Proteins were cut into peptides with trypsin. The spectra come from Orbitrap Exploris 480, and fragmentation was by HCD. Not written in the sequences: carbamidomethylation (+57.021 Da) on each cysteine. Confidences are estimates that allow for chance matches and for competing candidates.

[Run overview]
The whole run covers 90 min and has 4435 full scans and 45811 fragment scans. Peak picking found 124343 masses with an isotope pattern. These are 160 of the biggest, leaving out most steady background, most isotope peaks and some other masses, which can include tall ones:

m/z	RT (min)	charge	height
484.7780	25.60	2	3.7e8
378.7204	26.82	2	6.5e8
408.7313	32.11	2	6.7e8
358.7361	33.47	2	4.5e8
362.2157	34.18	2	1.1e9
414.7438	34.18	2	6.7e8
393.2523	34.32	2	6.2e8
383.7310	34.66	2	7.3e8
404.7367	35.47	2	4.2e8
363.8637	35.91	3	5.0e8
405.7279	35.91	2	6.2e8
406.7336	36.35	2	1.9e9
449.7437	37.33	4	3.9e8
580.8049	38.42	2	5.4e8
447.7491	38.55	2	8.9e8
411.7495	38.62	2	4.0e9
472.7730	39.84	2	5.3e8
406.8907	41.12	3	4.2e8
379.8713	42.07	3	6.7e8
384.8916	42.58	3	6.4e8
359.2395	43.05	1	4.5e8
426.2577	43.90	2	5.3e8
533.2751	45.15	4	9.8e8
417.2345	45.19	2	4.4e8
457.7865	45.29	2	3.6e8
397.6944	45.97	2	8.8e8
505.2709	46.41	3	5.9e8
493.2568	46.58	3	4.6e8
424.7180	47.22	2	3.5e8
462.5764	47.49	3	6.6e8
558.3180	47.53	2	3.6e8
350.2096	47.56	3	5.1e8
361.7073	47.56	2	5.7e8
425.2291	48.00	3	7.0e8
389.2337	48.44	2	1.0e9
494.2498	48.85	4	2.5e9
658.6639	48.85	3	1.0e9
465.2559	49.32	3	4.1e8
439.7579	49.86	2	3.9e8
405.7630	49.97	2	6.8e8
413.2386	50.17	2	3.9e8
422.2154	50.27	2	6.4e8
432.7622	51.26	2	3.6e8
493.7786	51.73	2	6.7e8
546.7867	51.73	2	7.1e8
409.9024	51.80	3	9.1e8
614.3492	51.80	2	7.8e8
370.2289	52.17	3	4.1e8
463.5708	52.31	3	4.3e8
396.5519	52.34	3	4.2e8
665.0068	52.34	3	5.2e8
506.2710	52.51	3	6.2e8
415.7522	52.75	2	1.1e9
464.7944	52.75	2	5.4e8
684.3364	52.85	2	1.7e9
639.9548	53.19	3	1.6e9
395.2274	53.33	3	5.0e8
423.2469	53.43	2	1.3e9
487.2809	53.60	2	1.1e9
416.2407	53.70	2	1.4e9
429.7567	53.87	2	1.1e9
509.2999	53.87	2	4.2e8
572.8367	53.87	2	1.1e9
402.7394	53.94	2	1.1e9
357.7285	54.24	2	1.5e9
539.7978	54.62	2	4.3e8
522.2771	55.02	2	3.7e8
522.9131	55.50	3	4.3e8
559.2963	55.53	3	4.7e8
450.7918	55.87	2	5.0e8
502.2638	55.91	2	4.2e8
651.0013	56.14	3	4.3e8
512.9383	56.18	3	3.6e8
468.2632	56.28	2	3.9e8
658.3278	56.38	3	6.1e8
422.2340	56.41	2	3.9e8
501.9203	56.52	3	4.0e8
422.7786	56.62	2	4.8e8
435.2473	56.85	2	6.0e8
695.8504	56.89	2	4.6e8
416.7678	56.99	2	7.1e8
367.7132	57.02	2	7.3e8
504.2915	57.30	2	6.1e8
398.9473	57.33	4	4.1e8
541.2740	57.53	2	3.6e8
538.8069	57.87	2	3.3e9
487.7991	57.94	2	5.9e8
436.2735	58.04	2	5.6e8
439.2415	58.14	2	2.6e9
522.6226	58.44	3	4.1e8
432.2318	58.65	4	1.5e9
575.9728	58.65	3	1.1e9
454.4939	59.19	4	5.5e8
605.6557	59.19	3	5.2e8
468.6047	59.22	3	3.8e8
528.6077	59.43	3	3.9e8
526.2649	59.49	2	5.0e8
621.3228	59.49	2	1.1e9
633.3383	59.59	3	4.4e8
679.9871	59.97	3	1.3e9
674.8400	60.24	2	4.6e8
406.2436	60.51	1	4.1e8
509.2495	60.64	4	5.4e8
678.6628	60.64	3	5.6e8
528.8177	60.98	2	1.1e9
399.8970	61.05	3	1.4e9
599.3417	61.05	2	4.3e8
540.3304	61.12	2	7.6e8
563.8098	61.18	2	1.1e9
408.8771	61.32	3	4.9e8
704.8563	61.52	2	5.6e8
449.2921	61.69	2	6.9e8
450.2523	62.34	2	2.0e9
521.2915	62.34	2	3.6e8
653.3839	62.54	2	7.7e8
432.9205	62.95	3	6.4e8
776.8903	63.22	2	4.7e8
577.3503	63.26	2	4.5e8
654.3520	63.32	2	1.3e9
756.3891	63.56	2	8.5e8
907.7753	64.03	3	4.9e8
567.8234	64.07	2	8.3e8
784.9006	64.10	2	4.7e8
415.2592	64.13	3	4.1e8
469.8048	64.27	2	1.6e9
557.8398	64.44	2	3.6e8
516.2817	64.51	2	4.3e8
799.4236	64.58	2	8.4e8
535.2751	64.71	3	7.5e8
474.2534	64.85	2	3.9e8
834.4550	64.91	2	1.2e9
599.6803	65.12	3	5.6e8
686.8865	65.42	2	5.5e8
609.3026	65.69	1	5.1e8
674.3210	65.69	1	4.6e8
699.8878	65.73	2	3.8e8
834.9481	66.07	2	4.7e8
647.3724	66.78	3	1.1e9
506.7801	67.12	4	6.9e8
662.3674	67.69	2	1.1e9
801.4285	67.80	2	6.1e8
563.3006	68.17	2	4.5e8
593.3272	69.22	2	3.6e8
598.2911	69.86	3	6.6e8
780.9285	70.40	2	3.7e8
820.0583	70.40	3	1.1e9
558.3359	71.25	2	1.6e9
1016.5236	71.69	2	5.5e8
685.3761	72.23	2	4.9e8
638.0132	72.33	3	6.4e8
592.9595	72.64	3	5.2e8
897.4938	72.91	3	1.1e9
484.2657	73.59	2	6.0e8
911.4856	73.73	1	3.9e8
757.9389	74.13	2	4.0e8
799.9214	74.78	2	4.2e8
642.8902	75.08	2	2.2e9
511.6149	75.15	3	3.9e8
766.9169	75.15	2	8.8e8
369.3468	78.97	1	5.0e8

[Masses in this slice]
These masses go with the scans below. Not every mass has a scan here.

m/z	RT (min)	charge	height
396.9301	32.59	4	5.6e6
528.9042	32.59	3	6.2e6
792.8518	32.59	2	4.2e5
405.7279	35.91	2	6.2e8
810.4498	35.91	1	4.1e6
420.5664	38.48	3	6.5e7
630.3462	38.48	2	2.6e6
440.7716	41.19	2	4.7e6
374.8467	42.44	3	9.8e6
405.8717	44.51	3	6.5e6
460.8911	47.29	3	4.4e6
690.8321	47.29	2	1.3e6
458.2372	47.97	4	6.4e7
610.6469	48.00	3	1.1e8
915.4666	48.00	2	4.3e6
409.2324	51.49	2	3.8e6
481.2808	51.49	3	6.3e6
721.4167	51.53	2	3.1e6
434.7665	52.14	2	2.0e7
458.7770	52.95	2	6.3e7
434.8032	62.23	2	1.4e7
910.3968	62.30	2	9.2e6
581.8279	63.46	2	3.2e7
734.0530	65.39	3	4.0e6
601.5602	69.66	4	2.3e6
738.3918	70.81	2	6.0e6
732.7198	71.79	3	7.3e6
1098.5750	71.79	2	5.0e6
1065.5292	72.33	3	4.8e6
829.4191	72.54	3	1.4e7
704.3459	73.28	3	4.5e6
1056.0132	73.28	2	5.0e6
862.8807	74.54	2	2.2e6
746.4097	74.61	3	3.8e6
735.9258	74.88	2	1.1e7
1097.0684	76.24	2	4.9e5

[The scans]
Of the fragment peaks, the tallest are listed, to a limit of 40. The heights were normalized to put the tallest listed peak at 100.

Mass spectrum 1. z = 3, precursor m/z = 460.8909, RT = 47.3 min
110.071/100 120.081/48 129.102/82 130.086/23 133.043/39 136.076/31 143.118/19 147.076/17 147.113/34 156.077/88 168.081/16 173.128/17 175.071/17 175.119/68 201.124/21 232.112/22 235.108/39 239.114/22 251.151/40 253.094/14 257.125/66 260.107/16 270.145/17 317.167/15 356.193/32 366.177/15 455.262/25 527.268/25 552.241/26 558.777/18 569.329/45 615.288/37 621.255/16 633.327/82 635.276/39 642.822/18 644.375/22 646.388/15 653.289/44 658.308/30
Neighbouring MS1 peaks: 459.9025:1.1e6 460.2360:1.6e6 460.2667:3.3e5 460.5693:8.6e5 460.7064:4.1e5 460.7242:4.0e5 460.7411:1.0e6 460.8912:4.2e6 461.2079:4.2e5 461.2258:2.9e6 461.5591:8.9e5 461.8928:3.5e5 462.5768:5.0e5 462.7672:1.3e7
Interpretation: LHDGETLCVVTH
How sure: secure, 99%
Peaks accounted for: y1 at 156.077; y2 at 257.125; y3 at 356.193; y4 at 455.262; y5 at 615.288; b2 at 251.151; b3 at 366.177; b5 at 552.241; b6 at 653.289; y2-H2O at 239.114; b6-H2O at 635.276; imm. H at 110.071; imm. C(cam) at 133.043

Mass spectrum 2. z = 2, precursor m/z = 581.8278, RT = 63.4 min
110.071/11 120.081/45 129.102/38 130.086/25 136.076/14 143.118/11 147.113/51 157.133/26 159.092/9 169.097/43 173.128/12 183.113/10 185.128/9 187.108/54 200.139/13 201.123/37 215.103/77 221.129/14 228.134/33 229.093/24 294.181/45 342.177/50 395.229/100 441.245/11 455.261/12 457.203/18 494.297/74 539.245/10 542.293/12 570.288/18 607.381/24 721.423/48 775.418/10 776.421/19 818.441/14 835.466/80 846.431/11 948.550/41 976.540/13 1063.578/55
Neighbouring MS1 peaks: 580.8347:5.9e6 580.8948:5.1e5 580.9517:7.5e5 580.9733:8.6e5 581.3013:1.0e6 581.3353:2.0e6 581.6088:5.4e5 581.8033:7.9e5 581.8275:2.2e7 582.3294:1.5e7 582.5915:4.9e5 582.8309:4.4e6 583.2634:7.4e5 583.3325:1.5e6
Interpretation: VDLNNIVTFK
How sure: secure, 99%
Peaks accounted for: y1 at 147.113; y2 at 294.181; y3 at 395.229; y4 at 494.297; y5 at 607.381; y6 at 721.423; y7 at 835.466; y8 at 948.550; y9 at 1063.578; b2 at 215.103; y1-H2O at 129.102; y1-NH3 at 130.086; y7-NH3 at 818.441; b5-NH3 at 539.245; a2 at 187.108; VT-CO internal at 173.128; VT-H2O internal at 183.113; LN-CO internal at 200.139; VT internal at 201.123; LN internal at 228.134; NN internal at 229.093; LNN internal at 342.177; NNIV internal at 441.245; LNNI internal at 455.261; DLNN internal at 457.203; imm. F at 120.081

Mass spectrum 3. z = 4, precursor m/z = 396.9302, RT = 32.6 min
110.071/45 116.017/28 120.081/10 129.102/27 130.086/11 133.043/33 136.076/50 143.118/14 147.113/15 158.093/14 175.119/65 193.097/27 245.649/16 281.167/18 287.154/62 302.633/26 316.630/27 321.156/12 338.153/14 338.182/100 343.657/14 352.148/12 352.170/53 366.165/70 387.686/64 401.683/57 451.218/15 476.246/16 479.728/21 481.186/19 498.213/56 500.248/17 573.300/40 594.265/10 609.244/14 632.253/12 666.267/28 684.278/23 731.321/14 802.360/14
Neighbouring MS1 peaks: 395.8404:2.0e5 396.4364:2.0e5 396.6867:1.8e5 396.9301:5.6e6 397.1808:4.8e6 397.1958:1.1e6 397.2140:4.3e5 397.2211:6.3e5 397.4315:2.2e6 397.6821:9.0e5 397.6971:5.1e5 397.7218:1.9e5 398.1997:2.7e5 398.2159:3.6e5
Interpretation: VDNHQHAVGECYR
How sure: secure, 99%
Peaks accounted for: y1 at 175.119; y2 at 338.182; y3 at 498.213; y5 at 684.278; b5 at 594.265; b6 at 731.321; b6^2+ at 366.165; b7 at 802.360; b7^2+ at 401.683; b8^2+ at 451.218; b9^2+ at 479.728; y1-NH3 at 158.093; y2-NH3 at 321.156; y3-NH3 at 481.186; y4-H2O at 609.244; y5-H2O at 666.267; imm. H at 110.071; imm. C(cam) at 133.043; imm. Y at 136.076

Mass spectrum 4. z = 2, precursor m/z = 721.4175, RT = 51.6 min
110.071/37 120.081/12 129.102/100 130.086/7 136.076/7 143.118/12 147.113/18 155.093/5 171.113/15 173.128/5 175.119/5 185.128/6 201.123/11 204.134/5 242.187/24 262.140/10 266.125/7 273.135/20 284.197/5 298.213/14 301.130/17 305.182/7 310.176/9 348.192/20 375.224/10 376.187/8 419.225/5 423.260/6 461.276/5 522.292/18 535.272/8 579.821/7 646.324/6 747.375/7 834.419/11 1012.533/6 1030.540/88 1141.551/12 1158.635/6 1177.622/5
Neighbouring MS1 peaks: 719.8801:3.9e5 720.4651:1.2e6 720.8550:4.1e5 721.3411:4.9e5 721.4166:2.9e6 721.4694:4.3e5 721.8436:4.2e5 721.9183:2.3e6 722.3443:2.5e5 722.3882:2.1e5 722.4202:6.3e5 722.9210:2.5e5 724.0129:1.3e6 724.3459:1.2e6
Interpretation: GILKPVIGEASTEK
How sure: probable, 90%
Peaks accounted for: y1 at 147.113; y5 at 535.272; y8 at 834.419; y10 at 1030.540; y11 at 1158.635; y11^2+ at 579.821; b2 at 171.113; b3 at 284.197; y1-H2O at 129.102; y1-NH3 at 130.086; y10-H2O at 1012.533; a2 at 143.118

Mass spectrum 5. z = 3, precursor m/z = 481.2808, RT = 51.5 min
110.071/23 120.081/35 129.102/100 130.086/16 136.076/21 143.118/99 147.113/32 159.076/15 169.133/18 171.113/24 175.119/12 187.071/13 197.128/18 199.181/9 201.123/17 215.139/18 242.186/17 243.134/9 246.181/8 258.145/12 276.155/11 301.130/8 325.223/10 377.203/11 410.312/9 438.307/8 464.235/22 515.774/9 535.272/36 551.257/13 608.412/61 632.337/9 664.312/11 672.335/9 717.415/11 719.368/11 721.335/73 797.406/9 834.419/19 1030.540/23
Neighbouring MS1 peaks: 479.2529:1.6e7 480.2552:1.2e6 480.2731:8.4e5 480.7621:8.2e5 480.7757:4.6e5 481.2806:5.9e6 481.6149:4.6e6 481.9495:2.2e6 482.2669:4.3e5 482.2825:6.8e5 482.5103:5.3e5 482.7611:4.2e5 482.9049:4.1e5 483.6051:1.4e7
Same neutral mass as scan 4, at another charge and at about the same time. Shared peaks include that scan's b2, y1, y5, y8 and y10.
Interpretation: GILKPVIGEASTEK
How sure: secure, 99%
Peaks accounted for: y1 at 147.113; y2 at 276.155; y3 at 377.203; y4 at 464.235; y5 at 535.272; y6 at 664.312; y7 at 721.335; y8 at 834.419; y10 at 1030.540; y10^2+ at 515.774; b2 at 171.113; b6 at 608.412; y1-H2O at 129.102; y1-NH3 at 130.086; y2-H2O at 258.145; a2 at 143.118; AS internal at 159.076; PV-CO internal at 169.133; GE internal at 187.071; PV internal at 197.128; LK internal at 242.186; KPV internal at 325.223; LKPV internal at 438.307

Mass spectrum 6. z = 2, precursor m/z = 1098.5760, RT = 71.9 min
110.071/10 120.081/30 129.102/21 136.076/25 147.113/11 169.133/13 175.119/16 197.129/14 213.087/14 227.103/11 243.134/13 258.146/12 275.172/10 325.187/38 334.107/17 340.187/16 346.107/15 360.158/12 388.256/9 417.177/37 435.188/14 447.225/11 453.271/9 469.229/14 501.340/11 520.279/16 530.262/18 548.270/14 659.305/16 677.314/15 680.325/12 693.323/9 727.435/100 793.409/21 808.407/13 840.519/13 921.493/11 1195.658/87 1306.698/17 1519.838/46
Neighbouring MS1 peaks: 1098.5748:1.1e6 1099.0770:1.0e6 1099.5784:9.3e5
Interpretation: ETFGLEPVQPEEIPELIQK
How sure: secure, 99%
Peaks accounted for: y1 at 147.113; y2 at 275.172; y3 at 388.256; y4 at 501.340; y6 at 727.435; y7 at 840.519; y10 at 1195.658; y13 at 1519.838; b4 at 435.188; b5 at 548.270; b6 at 677.314; y1-H2O at 129.102; y2-NH3 at 258.146; y11-NH3 at 1306.698; b2-H2O at 213.087; b3-H2O at 360.158; b4-H2O at 417.177; b5-H2O at 530.262; b6-H2O at 659.305; a5 at 520.279; PV-CO internal at 169.133; PV internal at 197.129; EP internal at 227.103; LE internal at 243.134; PVQ internal at 325.187; LEP internal at 340.187; FGLE internal at 447.225; IPEL internal at 453.271; PEEI internal at 469.229; PVQPEE internal at 680.325; imm. F at 120.081

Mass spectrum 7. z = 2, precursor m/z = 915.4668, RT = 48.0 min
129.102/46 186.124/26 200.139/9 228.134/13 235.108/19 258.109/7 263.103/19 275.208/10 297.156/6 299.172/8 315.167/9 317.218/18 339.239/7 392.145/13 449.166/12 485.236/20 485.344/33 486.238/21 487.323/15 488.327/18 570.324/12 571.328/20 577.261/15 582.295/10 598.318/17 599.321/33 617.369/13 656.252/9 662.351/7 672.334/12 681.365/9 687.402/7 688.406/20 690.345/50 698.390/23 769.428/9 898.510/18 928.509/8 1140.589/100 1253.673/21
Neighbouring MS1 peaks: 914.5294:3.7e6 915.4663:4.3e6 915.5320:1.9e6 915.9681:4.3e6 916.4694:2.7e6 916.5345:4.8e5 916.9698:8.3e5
Interpretation: DFEGKIPDNEAEPIKK
How sure: secure, 99%
Peaks accounted for: y2 at 275.208; y4 at 485.344; y8 at 928.509; y10 at 1140.589; y11 at 1253.673; b2 at 263.103; b3 at 392.145; b4 at 449.166; b5 at 577.261; b6 at 690.345; y1-H2O at 129.102; b6-H2O at 672.334; a2 at 235.108; a6 at 662.351; GK internal at 186.124; EGK-H2O internal at 297.156; EGK internal at 315.167; KIP internal at 339.239; PDNEAE internal at 656.252

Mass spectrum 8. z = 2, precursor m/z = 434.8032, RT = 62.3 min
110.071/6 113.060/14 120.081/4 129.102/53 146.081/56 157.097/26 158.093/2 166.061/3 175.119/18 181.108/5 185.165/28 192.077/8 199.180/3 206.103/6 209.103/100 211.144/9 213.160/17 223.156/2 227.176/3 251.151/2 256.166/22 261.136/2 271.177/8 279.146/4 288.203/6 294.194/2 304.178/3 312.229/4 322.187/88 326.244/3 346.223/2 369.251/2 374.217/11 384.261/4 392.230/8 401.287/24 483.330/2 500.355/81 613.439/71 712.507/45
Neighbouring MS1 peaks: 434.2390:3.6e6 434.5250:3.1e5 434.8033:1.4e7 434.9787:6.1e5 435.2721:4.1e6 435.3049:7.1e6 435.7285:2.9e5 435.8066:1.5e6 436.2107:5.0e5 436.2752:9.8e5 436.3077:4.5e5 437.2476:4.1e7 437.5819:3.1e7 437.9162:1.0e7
Interpretation: VGVVILIR
How sure: outside chance, 35%
Other candidates: VVGIVLIR - outside chance, 20%; VVGVILIR - outside chance, 5%; something else - uncertain, 40%
The peaks leave doubt about the order of one residue pair.
Peaks accounted for, assuming the first: y1 at 175.119; y2 at 288.203; y3 at 401.287; y5 at 613.439; y6 at 712.507; b2 at 157.097; b3 at 256.166; y1-NH3 at 158.093; y2-NH3 at 271.177; y3-NH3 at 384.261; a2 at 129.102; VVI internal at 312.229; VIL internal at 326.244; GVVI internal at 369.251

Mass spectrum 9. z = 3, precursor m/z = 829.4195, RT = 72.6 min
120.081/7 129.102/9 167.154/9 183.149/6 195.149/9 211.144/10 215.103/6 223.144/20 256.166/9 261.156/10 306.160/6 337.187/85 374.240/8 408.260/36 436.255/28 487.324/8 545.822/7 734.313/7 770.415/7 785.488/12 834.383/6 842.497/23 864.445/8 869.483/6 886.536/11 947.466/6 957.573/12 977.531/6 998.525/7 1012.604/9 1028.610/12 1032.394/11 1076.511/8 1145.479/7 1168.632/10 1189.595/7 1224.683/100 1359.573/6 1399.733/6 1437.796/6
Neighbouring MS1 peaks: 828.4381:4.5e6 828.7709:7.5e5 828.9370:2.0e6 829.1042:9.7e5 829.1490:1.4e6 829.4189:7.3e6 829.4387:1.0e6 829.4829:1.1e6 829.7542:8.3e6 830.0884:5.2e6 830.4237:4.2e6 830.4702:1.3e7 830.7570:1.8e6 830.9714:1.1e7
Interpretation: AAIMDANDDDLVDVAATGQILLNK
How sure: probable, 90%
Peaks accounted for: y2 at 261.156; y3 at 374.240; y4 at 487.324; y7 at 785.488; y8 at 886.536; y9 at 957.573; y10 at 1028.610; b3 at 256.166; b10 at 1032.394; b11 at 1145.479; b13 at 1359.573; y1-H2O at 129.102

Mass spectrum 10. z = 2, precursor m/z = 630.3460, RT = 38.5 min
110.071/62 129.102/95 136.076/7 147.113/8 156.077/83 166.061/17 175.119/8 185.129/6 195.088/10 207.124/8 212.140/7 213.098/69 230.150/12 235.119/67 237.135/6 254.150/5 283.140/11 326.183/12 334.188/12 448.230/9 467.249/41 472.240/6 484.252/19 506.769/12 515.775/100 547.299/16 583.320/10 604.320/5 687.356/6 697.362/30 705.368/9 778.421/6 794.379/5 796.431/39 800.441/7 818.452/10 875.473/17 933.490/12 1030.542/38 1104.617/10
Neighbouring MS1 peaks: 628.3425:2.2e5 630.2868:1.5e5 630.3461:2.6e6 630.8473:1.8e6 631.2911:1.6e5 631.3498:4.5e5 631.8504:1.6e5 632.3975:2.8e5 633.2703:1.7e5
Interpretation: TKPHVNVGTIGH
How sure: secure, 99%
Peaks accounted for: y1 at 156.077; y2 at 213.098; y3 at 326.183; y5 at 484.252; y6 at 583.320; y7 at 697.362; y8 at 796.431; y9 at 933.490; y9^2+ at 467.249; y10 at 1030.542; y10^2+ at 515.775; b2 at 230.150; b11 at 1104.617; y2-H2O at 195.088; y8-H2O at 778.421; y10-H2O^2+ at 506.769; b2-H2O at 212.140; PH-CO internal at 207.124; PH internal at 235.119; HV internal at 237.135; PHV internal at 334.188; PHVN internal at 448.230; PHVNV internal at 547.299; PHVNVG internal at 604.320; imm. H at 110.071

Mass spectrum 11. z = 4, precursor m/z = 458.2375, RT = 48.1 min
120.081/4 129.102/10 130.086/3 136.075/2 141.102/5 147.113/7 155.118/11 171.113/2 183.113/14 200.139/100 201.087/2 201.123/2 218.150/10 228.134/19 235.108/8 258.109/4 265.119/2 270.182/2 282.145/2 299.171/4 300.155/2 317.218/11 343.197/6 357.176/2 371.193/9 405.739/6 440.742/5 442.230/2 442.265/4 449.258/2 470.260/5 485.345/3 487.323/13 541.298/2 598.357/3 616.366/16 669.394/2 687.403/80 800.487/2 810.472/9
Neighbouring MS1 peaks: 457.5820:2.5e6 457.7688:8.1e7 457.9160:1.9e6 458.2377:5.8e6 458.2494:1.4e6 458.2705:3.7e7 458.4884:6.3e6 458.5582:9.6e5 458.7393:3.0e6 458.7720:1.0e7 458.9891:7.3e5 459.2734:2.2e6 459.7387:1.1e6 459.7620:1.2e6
Interpretation: DFEGKIPDNEAEPIKK
How sure: uncertain, 60%
Other candidates: something else - uncertain, 40%
Peaks accounted for: y1 at 147.113; y4 at 485.345; y1-H2O at 129.102; y1-NH3 at 130.086; a2 at 235.108; imm. F at 120.081
Another precursor seems to contribute: NIAEGIVAK/2 at m/z 457.77, with y2 at 218.150; b2 at 228.134; b3 at 299.171; y3 at 317.218; y5 at 487.323; y6 at 616.366; y7 at 687.403; y8 at 800.487

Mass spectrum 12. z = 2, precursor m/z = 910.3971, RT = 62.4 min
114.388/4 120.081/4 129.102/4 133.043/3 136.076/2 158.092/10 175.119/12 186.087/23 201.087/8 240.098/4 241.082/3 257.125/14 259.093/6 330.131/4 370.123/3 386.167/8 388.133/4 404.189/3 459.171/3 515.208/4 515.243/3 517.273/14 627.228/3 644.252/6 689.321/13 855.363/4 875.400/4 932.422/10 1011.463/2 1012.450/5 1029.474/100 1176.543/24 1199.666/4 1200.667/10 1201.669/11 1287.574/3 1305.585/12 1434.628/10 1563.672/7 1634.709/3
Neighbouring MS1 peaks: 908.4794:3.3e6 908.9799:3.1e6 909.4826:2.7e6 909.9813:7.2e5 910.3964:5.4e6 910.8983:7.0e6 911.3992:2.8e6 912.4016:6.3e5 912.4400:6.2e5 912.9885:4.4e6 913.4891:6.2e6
Interpretation: NAAEEEFPGWGDLNDR
How sure: secure, 99%
Peaks accounted for: y1 at 175.119; y3 at 404.189; y4 at 517.273; y6 at 689.321; y7 at 875.400; y8 at 932.422; y9 at 1029.474; y9^2+ at 515.243; y10 at 1176.543; y11 at 1305.585; y12 at 1434.628; y13 at 1563.672; y14 at 1634.709; b2 at 186.087; b3 at 257.125; b4 at 386.167; b5 at 515.208; b6 at 644.252; y9-H2O at 1011.463; y9-NH3 at 1012.450; y11-H2O at 1287.574; b3-NH3 at 240.098; b6-NH3 at 627.228; a2 at 158.092; AE internal at 201.087; EE-H2O internal at 241.082; EE internal at 259.093; AEE internal at 330.131; EEE-H2O internal at 370.123; EEE internal at 388.133; AEEE internal at 459.171; imm. F at 120.081

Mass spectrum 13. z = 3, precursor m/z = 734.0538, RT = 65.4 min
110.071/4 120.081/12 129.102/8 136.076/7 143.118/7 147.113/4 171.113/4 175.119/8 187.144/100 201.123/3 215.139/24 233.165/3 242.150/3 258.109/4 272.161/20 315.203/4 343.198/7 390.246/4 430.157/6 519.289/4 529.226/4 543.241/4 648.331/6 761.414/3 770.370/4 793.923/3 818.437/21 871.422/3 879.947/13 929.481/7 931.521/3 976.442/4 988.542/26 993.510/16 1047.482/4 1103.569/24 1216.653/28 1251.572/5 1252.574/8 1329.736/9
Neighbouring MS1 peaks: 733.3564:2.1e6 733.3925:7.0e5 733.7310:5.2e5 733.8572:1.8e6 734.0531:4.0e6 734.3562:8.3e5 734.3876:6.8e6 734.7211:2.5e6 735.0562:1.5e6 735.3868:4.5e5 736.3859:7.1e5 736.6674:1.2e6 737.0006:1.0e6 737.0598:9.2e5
Interpretation: TLGAVGDEQILDGLGLEESKR
How sure: secure, 99%
Peaks accounted for: y1 at 175.119; y3 at 390.246; y4 at 519.289; y5 at 648.331; y6 at 761.414; y7 at 818.437; y8 at 931.521; y9 at 988.542; y10 at 1103.569; y11 at 1216.653; y12 at 1329.736; y14^2+ at 793.923; y16^2+ at 879.947; y17^2+ at 929.481; y19^2+ at 993.510; b2 at 215.139; b3 at 272.161; b4 at 343.198; b9 at 871.422; a2 at 187.144; a4 at 315.203; LG-CO internal at 143.118; LG internal at 171.113; QI internal at 242.150; EQ internal at 258.109; GDEQ internal at 430.157

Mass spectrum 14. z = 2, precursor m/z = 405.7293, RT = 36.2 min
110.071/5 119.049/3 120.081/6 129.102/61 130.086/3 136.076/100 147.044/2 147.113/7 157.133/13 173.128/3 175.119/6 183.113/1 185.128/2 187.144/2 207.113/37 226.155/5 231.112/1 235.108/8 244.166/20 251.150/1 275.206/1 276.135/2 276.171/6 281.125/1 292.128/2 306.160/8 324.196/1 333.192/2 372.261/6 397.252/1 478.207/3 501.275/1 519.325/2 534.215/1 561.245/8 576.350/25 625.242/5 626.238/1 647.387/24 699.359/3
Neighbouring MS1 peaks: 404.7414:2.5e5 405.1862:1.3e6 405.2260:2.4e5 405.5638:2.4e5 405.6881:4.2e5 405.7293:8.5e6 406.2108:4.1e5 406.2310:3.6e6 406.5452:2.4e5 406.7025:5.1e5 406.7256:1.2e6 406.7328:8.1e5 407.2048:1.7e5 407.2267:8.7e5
Interpretation: YAGFKPK
How sure: secure, 99%
Peaks accounted for: y1 at 147.113; y2 at 244.166; y3 at 372.261; y4 at 519.325; y5 at 576.350; y6 at 647.387; y6^2+ at 324.196; b2 at 235.108; b3 at 292.128; y1-H2O at 129.102; y1-NH3 at 130.086; y2-H2O at 226.155; a2 at 207.113; AGF internal at 276.135; FK internal at 276.171; GFK internal at 333.192; imm. F at 120.081; imm. Y at 136.076

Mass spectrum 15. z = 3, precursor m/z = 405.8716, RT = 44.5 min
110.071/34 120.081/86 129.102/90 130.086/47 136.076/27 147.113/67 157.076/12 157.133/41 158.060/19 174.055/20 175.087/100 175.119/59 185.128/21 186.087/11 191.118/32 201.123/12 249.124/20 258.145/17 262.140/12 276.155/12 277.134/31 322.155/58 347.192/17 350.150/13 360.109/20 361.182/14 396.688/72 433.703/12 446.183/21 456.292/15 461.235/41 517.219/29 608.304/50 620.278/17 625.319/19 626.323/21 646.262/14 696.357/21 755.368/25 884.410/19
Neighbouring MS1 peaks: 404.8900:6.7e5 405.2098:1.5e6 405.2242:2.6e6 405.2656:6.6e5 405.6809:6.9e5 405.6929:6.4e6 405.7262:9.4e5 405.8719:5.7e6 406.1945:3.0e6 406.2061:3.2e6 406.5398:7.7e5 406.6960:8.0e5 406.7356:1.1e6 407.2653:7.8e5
Interpretation: IAFEEAEHAAK
How sure: secure, 99%
Peaks accounted for: y1 at 147.113; y6 at 626.323; y7 at 755.368; y8 at 884.410; b2 at 185.128; b4 at 461.235; y1-H2O at 129.102; y1-NH3 at 130.086; y2-NH3 at 201.123; y8-H2O^2+ at 433.703; a2 at 157.133; parent^2+ at 608.304; imm. H at 110.071; imm. F at 120.081

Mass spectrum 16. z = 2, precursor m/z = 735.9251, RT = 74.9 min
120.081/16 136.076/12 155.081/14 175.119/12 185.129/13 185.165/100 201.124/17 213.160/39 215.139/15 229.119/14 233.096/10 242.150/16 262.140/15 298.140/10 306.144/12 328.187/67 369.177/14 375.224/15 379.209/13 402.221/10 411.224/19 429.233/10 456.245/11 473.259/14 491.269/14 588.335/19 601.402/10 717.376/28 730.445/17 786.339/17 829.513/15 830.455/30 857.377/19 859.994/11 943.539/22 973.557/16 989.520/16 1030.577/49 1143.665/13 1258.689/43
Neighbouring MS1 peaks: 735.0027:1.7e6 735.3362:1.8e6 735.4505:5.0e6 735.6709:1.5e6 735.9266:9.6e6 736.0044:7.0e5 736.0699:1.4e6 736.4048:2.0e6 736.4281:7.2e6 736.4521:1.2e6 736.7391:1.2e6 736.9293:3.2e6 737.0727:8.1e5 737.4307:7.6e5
Interpretation: VIDLSLIENVIDK
How sure: secure, 99%
Peaks accounted for: y2 at 262.140; y3 at 375.224; y5 at 588.335; y6 at 717.376; y7 at 830.455; y8 at 943.539; y9 at 1030.577; y10 at 1143.665; y11 at 1258.689; b2 at 213.160; b3 at 328.187; a2 at 185.165; LS internal at 201.124; ID internal at 229.119; IDLS internal at 429.233; IENV internal at 456.245

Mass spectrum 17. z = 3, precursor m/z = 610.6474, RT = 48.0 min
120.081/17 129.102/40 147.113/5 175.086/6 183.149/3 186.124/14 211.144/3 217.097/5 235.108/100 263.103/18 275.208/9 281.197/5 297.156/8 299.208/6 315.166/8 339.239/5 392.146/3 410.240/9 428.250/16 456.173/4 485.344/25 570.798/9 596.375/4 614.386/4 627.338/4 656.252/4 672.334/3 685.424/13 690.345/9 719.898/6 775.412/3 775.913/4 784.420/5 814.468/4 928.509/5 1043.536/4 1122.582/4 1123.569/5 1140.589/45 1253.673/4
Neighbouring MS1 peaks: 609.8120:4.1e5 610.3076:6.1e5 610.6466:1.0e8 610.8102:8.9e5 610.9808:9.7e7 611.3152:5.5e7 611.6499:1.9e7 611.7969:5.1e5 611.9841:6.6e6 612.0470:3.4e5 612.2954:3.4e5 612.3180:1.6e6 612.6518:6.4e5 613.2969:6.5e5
The same neutral mass as scan 7, in a different charge state and at about the same time. The peaks in common include that scan's b2, b3, b6, y2, y4, y8, y10 and y11.
Interpretation: DFEGKIPDNEAEPIKK
How sure: secure, 99%
Peaks accounted for: y1 at 147.113; y2 at 275.208; y4 at 485.344; y5 at 614.386; y6 at 685.424; y7 at 814.468; y8 at 928.509; y9 at 1043.536; y10 at 1140.589; y10^2+ at 570.798; y11 at 1253.673; y11^2+ at 627.338; y13^2+ at 719.898; y14^2+ at 784.420; b2 at 263.103; b3 at 392.146; b6 at 690.345; y1-H2O at 129.102; y5-H2O at 596.375; y10-H2O at 1122.582; y10-NH3 at 1123.569; y14-H2O^2+ at 775.412; y14-NH3^2+ at 775.913; b6-H2O at 672.334; a2 at 235.108; IP-CO internal at 183.149; GK internal at 186.124; IP internal at 211.144; EGK-H2O internal at 297.156; GKI internal at 299.208; EGK internal at 315.166; KIP internal at 339.239; EGKI internal at 428.250; PDNE internal at 456.173; PDNEAE internal at 656.252; imm. F at 120.081

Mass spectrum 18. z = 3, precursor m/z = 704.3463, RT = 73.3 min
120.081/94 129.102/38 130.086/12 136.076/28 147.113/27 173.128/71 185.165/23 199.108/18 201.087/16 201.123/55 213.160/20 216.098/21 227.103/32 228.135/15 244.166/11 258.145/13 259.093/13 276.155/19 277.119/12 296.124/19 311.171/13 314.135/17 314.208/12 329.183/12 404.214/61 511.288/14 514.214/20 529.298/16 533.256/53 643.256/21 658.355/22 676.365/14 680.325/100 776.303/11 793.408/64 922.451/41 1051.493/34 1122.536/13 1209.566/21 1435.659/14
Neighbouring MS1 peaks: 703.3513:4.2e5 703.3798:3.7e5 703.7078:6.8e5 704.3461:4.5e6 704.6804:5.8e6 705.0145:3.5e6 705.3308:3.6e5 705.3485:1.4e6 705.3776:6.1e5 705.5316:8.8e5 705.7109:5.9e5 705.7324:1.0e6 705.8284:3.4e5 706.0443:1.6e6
Interpretation: SLINTFPESAEELFEGAEK
How sure: secure, 99%
Peaks accounted for: y1 at 147.113; y2 at 276.155; y4 at 404.214; y5 at 533.256; y6 at 680.325; y7 at 793.408; y8 at 922.451; y9 at 1051.493; y10 at 1122.536; y11 at 1209.566; y13 at 1435.659; b2 at 201.123; b3 at 314.208; b5 at 529.298; b6 at 676.365; y1-H2O at 129.102; y1-NH3 at 130.086; y2-H2O at 258.145; y3-H2O at 329.183; b5-H2O at 511.288; b6-H2O at 658.355; a2 at 173.128; PE-CO internal at 199.108; AE internal at 201.087; NT internal at 216.098; PE internal at 227.103; IN internal at 228.135; EE internal at 259.093; FE internal at 277.119; PES-H2O internal at 296.124; PES internal at 314.135; PESAE internal at 514.214; PESAEE internal at 643.256; imm. F at 120.081

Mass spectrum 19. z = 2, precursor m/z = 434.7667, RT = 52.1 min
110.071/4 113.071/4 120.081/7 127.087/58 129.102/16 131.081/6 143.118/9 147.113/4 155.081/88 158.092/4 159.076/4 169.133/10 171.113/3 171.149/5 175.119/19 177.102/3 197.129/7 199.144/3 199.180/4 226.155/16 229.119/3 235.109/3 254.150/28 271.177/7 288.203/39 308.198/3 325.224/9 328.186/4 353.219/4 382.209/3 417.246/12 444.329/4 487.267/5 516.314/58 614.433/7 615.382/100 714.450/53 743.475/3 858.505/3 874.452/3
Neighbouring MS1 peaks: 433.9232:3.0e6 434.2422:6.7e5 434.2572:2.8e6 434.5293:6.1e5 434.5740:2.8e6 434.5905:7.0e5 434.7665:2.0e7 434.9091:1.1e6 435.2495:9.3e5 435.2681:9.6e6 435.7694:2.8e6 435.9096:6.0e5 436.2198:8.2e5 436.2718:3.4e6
Interpretation: GPVVVEIR
How sure: secure, 99%
Peaks accounted for: y1 at 175.119; y2 at 288.203; y3 at 417.246; y4 at 516.314; y5 at 615.382; y5^2+ at 308.198; y6 at 714.450; b2 at 155.081; b3 at 254.150; b4 at 353.219; y1-NH3 at 158.092; y2-NH3 at 271.177; a2 at 127.087; a3 at 226.155; a4 at 325.224; PV-CO internal at 169.133; VV-CO internal at 171.149; PV internal at 197.129; VV internal at 199.144; VE internal at 229.119; VVE internal at 328.186

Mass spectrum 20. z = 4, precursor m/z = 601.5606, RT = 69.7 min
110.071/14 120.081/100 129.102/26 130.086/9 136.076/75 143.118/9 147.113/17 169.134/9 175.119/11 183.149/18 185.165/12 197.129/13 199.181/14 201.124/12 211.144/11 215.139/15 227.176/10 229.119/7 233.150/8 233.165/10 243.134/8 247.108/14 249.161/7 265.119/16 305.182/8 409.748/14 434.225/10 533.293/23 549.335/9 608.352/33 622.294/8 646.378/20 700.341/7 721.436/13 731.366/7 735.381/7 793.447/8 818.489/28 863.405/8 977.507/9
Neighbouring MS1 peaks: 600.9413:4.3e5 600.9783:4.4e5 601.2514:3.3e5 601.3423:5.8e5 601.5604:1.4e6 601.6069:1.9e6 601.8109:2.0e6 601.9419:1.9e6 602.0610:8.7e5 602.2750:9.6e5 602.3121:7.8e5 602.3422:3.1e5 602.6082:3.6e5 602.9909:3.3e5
Interpretation: EYYTNSFHIPVSFPISAFRK
How sure: uncertain, 60%
Other candidates: something else - uncertain, 40%
Peaks accounted for: y1 at 147.113; y5 at 608.352; y6 at 721.436; y7 at 818.489; y7^2+ at 409.748; y1-H2O at 129.102; y1-NH3 at 130.086; a2 at 265.119; PV-CO internal at 169.134; IP-CO internal at 183.149; PV internal at 197.129; IS internal at 201.124; IP internal at 211.144; imm. H at 110.071; imm. F at 120.081; imm. Y at 136.076

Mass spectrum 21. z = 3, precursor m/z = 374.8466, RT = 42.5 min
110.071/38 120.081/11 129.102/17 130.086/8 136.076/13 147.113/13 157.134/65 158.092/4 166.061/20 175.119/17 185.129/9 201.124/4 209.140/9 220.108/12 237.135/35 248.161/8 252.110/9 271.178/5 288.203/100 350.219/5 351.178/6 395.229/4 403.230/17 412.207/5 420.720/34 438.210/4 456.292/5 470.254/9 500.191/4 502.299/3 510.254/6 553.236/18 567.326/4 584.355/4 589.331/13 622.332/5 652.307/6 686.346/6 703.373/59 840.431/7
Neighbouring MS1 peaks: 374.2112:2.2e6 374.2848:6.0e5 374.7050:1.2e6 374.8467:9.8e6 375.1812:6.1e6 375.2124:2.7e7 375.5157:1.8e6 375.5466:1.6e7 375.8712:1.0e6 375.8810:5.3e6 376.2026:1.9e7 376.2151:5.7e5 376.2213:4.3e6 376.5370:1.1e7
Interpretation: CTHTIDFTK
How sure: probable, 90%
Peaks accounted for: y1 at 147.113; y2 at 248.161; y3 at 395.229; y4 at 510.254; b4 at 500.191; y1-H2O at 129.102; y1-NH3 at 130.086; imm. H at 110.071; imm. F at 120.081

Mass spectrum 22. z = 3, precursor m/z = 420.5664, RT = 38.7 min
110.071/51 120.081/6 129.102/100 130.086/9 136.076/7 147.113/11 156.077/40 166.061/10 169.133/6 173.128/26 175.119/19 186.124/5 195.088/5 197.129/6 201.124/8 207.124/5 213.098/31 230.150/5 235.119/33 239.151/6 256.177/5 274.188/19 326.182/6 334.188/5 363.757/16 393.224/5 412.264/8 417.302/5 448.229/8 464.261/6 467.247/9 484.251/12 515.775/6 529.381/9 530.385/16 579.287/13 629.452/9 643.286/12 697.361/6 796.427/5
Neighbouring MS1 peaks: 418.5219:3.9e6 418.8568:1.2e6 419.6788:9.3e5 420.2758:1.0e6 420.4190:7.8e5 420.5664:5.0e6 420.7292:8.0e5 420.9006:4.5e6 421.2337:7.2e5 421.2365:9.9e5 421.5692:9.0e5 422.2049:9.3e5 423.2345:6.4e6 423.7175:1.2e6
Same neutral mass as scan 10, at another charge and at about the same time. Shared peaks include scan 10's y1, y2, y3, y5, y7, y8, y9^2+ and y10^2+.
Interpretation: TKPHVNVGTIGH
How sure: secure, 99%
Peaks accounted for: y1 at 156.077; y2 at 213.098; y3 at 326.182; y5 at 484.251; y7 at 697.361; y8 at 796.427; y9^2+ at 467.247; y10^2+ at 515.775; b2 at 230.150; b4 at 464.261; y2-H2O at 195.088; PHV internal at 334.188; PHVN internal at 448.229; imm. H at 110.071

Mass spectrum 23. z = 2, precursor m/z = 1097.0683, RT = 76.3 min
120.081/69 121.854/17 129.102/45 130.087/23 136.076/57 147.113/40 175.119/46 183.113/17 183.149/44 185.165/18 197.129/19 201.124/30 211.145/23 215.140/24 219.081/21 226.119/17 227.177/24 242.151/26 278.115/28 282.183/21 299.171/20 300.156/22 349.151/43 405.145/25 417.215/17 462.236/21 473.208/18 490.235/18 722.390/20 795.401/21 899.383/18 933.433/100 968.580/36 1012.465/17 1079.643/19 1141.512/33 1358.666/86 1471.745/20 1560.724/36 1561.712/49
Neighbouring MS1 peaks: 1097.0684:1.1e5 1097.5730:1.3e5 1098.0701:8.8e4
Interpretation: YNALLFIPSQIPYDFYTK
How sure: probable, 90%
Peaks accounted for: y1 at 147.113; y7 at 933.433; y11 at 1358.666; y12 at 1471.745; b2 at 278.115; b3 at 349.151; b4 at 462.236; b6 at 722.390; y1-H2O at 129.102; y1-NH3 at 130.087; IP-CO internal at 183.149; IP internal at 211.145; LL internal at 227.177; QI internal at 242.151; NAL internal at 299.171; imm. F at 120.081; imm. Y at 136.076

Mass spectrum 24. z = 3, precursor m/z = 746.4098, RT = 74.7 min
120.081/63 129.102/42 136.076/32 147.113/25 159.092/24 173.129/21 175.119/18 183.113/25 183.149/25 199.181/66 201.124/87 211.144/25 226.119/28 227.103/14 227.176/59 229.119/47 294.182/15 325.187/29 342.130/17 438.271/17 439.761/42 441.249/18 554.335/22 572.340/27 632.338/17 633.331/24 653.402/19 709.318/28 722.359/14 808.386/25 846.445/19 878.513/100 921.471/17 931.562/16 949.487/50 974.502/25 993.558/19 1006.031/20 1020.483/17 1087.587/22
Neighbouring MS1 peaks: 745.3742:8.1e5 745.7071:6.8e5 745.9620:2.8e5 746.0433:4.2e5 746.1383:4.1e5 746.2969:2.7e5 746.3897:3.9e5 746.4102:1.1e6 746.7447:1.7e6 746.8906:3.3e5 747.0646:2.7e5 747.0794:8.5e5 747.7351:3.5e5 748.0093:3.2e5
Interpretation: LILPEDIEQVIQAAEQSGRK
How sure: probable, 90%
Peaks accounted for: y1 at 147.113; y8 at 846.445; y9 at 974.502; y10 at 1087.587; y17^2+ at 949.487; y17^3+ at 633.331; y18^2+ at 1006.031; b2 at 227.176; y1-H2O at 129.102; a2 at 199.181; PED internal at 342.130

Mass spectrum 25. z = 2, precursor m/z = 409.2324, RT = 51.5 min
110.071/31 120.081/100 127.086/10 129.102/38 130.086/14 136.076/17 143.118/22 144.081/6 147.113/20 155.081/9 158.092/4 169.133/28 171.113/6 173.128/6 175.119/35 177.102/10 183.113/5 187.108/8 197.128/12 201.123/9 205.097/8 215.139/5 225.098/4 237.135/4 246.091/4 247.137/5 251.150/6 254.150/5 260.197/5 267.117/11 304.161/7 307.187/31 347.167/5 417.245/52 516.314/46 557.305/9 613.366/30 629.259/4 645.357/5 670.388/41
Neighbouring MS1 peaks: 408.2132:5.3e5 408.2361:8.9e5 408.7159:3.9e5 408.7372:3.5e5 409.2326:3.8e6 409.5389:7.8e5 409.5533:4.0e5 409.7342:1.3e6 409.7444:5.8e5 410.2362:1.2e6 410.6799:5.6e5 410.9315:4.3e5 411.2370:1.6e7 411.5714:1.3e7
Interpretation: FGPVIER
How sure: secure, 99%
Peaks accounted for: y1 at 175.119; y2 at 304.161; y3 at 417.245; y4 at 516.314; y5 at 613.366; y5^2+ at 307.187; y6 at 670.388; b2 at 205.097; y1-NH3 at 158.092; a2 at 177.102; GP-CO internal at 127.086; GP internal at 155.081; PV-CO internal at 169.133; PV internal at 197.128; GPV internal at 254.150; imm. F at 120.081

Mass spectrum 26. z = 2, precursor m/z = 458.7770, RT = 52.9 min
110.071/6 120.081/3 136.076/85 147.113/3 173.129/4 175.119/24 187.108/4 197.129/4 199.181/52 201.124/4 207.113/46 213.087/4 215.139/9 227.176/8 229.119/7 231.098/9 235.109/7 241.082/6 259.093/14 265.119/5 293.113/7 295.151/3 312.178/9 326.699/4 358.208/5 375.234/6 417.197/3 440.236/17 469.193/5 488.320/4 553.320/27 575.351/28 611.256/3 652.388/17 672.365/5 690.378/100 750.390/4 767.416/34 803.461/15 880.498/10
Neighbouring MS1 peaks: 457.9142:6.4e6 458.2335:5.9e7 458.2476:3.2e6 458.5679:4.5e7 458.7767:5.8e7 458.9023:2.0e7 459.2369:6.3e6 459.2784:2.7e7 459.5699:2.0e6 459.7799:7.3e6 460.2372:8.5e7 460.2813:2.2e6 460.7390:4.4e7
Interpretation: LIDSITVR
How sure: secure, 99%
Peaks accounted for: y1 at 175.119; y3 at 375.234; y4 at 488.320; y5 at 575.351; y6 at 690.378; y7 at 803.461; b2 at 227.176; y3-NH3 at 358.208; y6-H2O at 672.365; a2 at 199.181; SI-CO internal at 173.129; IT-H2O internal at 197.129; SI internal at 201.124; IT internal at 215.139; ID internal at 229.119; DSIT internal at 417.197

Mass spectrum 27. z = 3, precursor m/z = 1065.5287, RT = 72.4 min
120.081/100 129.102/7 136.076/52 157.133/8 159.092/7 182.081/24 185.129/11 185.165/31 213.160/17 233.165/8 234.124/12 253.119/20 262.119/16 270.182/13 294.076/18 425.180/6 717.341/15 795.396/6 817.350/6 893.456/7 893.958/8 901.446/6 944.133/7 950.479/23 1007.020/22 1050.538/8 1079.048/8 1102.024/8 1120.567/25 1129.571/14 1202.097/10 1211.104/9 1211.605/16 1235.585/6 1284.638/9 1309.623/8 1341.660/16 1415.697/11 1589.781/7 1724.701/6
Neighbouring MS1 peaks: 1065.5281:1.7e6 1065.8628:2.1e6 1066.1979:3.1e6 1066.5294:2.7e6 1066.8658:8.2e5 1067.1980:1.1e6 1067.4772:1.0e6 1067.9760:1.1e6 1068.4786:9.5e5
Interpretation: VLGMNLSQGGHLTHGSPVNISGTYFNFIAY
How sure: probable, 90%
Peaks accounted for: y1 at 182.081; y2 at 253.119; b2 at 213.160; b3 at 270.182; b16 at 1589.781; b16^2+ at 795.396; b18^2+ at 893.456; b19^2+ at 950.479; b20^2+ at 1007.020; b21^2+ at 1050.538; b22^2+ at 1079.048; b23^2+ at 1129.571; b24^2+ at 1211.104; b25^2+ at 1284.638; b26^2+ at 1341.660; b23-H2O^2+ at 1120.567; b24-H2O^2+ at 1202.097; a2 at 185.165; IA-CO internal at 157.133; IA internal at 185.129; FN-CO internal at 234.124; FN internal at 262.119; YFN internal at 425.180; imm. F at 120.081; imm. Y at 136.076; b18^2+ isotope at 893.958; b24^2+ isotope at 1211.605

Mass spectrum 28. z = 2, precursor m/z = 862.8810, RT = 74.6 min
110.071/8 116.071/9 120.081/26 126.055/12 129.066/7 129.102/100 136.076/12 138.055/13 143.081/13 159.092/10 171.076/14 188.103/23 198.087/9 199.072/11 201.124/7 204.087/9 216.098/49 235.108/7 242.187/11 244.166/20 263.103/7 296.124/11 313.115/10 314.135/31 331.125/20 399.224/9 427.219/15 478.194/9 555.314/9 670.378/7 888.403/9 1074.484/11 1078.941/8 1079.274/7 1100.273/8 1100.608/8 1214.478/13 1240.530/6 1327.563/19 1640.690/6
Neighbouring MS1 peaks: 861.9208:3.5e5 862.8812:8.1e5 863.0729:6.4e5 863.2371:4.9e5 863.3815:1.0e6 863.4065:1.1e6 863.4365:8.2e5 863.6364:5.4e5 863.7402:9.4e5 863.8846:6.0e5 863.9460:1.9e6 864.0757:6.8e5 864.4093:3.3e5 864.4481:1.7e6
Interpretation: EAYTWWSYMFNAR
How sure: uncertain, 60%
Other candidates: something else - uncertain, 40%
Peaks accounted for: y7 at 888.403; y8 at 1074.484; imm. F at 120.081; imm. Y at 136.076; imm. W at 159.092

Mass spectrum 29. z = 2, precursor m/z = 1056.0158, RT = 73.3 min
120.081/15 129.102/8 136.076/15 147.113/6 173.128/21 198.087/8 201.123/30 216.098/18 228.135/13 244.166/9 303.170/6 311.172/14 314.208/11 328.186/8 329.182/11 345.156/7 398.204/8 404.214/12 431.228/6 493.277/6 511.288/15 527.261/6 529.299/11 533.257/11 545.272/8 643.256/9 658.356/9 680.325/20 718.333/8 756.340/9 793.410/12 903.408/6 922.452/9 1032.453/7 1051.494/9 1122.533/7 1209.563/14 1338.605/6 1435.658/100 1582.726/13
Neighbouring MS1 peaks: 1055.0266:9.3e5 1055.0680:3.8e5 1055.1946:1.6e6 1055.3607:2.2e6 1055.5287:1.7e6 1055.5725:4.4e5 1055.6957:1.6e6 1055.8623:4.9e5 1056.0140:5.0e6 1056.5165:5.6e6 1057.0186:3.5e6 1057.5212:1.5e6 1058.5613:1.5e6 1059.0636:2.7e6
The same neutral mass as scan 18, at another charge and at about the same time. The peaks in common include that scan's y5, y6, y7, y8, y9, y10, y11 and y13.
Interpretation: SLINTFPESAEELFEGAEK
How sure: secure, 99%
Peaks accounted for: y1 at 147.113; y4 at 404.214; y5 at 533.257; y6 at 680.325; y7 at 793.410; y8 at 922.452; y9 at 1051.494; y10 at 1122.533; y11 at 1209.563; y12 at 1338.605; y13 at 1435.658; y13^2+ at 718.333; y14 at 1582.726; b2 at 201.123; b3 at 314.208; b5 at 529.299; y1-H2O at 129.102; y3-H2O at 329.182; b5-H2O at 511.288; b6-H2O at 658.356; a2 at 173.128; NT-H2O internal at 198.087; NT internal at 216.098; IN internal at 228.135; PESAEE internal at 643.256; imm. F at 120.081

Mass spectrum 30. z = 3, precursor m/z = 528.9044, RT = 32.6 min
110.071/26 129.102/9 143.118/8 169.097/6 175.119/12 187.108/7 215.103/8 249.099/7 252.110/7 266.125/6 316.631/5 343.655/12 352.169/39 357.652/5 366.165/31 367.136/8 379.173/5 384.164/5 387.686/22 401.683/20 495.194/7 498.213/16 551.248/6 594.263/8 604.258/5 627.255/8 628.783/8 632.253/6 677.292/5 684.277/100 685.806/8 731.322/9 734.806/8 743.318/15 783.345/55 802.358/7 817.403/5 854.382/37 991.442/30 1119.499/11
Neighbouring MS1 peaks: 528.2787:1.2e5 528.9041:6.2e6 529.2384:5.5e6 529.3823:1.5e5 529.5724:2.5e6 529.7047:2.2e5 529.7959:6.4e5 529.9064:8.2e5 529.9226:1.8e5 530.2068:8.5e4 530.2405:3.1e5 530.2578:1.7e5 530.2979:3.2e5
Same neutral mass as scan 3, at another charge and at about the same time. Shared peaks include that scan's b5, b6, b6^2+, b7, b7^2+, y1, y3 and y5.
Interpretation: VDNHQHAVGECYR
How sure: secure, 99%
Peaks accounted for: y1 at 175.119; y3 at 498.213; y4 at 627.255; y5 at 684.277; y6 at 783.345; y7 at 854.382; y8 at 991.442; y9 at 1119.499; y10^2+ at 628.783; y11^2+ at 685.806; y12^2+ at 743.318; b2 at 215.103; b5 at 594.263; b6 at 731.322; b6^2+ at 366.165; b7 at 802.358; b7^2+ at 401.683; y9-H2O^2+ at 551.248; y11-NH3^2+ at 677.292; y12-NH3^2+ at 734.806; b6-NH3^2+ at 357.652; a2 at 187.108; NH internal at 252.110; HQ internal at 266.125; DNH internal at 367.136; DNHQ internal at 495.194; imm. H at 110.071

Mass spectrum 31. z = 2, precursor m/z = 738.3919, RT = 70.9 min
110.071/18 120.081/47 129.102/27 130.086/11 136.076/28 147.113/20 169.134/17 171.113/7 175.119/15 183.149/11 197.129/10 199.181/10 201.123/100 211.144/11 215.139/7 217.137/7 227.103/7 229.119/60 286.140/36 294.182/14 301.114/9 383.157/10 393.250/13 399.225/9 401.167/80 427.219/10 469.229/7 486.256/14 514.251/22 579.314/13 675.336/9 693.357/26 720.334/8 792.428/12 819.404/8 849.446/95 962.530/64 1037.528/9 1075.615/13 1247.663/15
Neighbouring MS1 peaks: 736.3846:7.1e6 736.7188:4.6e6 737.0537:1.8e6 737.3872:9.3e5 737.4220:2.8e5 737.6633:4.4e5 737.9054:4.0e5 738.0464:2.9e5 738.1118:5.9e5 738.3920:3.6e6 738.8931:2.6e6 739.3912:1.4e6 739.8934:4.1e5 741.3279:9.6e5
Interpretation: DLGDIIGVNGEVFK
How sure: secure, 99%
Peaks accounted for: y1 at 147.113; y2 at 294.182; y3 at 393.250; y5 at 579.314; y6 at 693.357; y7 at 792.428; y8 at 849.446; y9 at 962.530; y10 at 1075.615; y12 at 1247.663; b2 at 229.119; b3 at 286.140; b4 at 401.167; b5 at 514.251; y1-H2O at 129.102; y1-NH3 at 130.086; b4-H2O at 383.157; a2 at 201.123; a5 at 486.256; LG internal at 171.113; NGE internal at 301.114; LGDI internal at 399.225; imm. F at 120.081

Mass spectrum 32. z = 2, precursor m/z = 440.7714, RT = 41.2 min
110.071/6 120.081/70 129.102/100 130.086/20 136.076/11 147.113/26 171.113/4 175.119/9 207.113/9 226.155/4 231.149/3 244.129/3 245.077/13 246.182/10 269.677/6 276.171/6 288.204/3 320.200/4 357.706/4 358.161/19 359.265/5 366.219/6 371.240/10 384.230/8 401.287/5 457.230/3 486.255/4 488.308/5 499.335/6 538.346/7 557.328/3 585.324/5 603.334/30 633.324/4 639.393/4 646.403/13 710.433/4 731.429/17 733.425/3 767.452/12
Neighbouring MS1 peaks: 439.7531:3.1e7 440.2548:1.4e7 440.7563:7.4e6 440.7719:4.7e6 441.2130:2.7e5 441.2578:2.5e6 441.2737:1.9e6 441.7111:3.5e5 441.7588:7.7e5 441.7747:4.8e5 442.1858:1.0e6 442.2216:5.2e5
Interpretation: LGATHIIR
How sure: secure, 99%
Peaks accounted for: y1 at 175.119; y2 at 288.204; y3 at 401.287; y4 at 538.346; y4^2+ at 269.677; y5 at 639.393; y5^2+ at 320.200; y6 at 710.433; y7 at 767.452; y7^2+ at 384.230; b2 at 171.113; imm. H at 110.071
Another precursor seems to contribute: FKDELVK/2 at m/z 439.75, with y1 at 147.113; y2 at 246.182; b2 at 276.171; y3 at 359.265; y4 at 488.308; y5 at 603.334; b5 at 633.324; y6 at 731.429

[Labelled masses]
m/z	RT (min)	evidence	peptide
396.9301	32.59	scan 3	VDNHQHAVGECYR
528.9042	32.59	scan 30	VDNHQHAVGECYR
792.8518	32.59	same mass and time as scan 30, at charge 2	VDNHQHAVGECYR
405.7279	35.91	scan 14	YAGFKPK
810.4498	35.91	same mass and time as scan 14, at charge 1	YAGFKPK
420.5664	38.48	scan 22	TKPHVNVGTIGH
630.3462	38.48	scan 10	TKPHVNVGTIGH
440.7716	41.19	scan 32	LGATHIIR
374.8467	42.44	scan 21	CTHTIDFTK
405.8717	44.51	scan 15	IAFEEAEHAAK
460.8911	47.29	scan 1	LHDGETLCVVTH
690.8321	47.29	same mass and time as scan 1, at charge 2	LHDGETLCVVTH
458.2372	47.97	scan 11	DFEGKIPDNEAEPIKK (uncertain)
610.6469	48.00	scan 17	DFEGKIPDNEAEPIKK
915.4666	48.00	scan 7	DFEGKIPDNEAEPIKK
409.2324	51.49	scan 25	FGPVIER
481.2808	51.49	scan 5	GILKPVIGEASTEK
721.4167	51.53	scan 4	GILKPVIGEASTEK
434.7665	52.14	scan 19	GPVVVEIR
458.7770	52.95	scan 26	LIDSITVR
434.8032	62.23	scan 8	VGVVILIR (only a guess)
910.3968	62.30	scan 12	NAAEEEFPGWGDLNDR
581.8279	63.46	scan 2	VDLNNIVTFK
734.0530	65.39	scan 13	TLGAVGDEQILDGLGLEESKR
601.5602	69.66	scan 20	EYYTNSFHIPVSFPISAFRK (uncertain)
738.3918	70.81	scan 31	DLGDIIGVNGEVFK
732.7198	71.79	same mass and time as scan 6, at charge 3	ETFGLEPVQPEEIPELIQK
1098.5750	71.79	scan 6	ETFGLEPVQPEEIPELIQK
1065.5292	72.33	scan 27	VLGMNLSQGGHLTHGSPVNISGTYFNFIAY
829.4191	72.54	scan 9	AAIMDANDDDLVDVAATGQILLNK
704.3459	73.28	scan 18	SLINTFPESAEELFEGAEK
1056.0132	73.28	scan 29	SLINTFPESAEELFEGAEK
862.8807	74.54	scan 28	EAYTWWSYMFNAR (uncertain)
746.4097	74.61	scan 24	LILPEDIEQVIQAAEQSGRK
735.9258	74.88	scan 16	VIDLSLIENVIDK
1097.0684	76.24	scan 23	YNALLFIPSQIPYDFYTK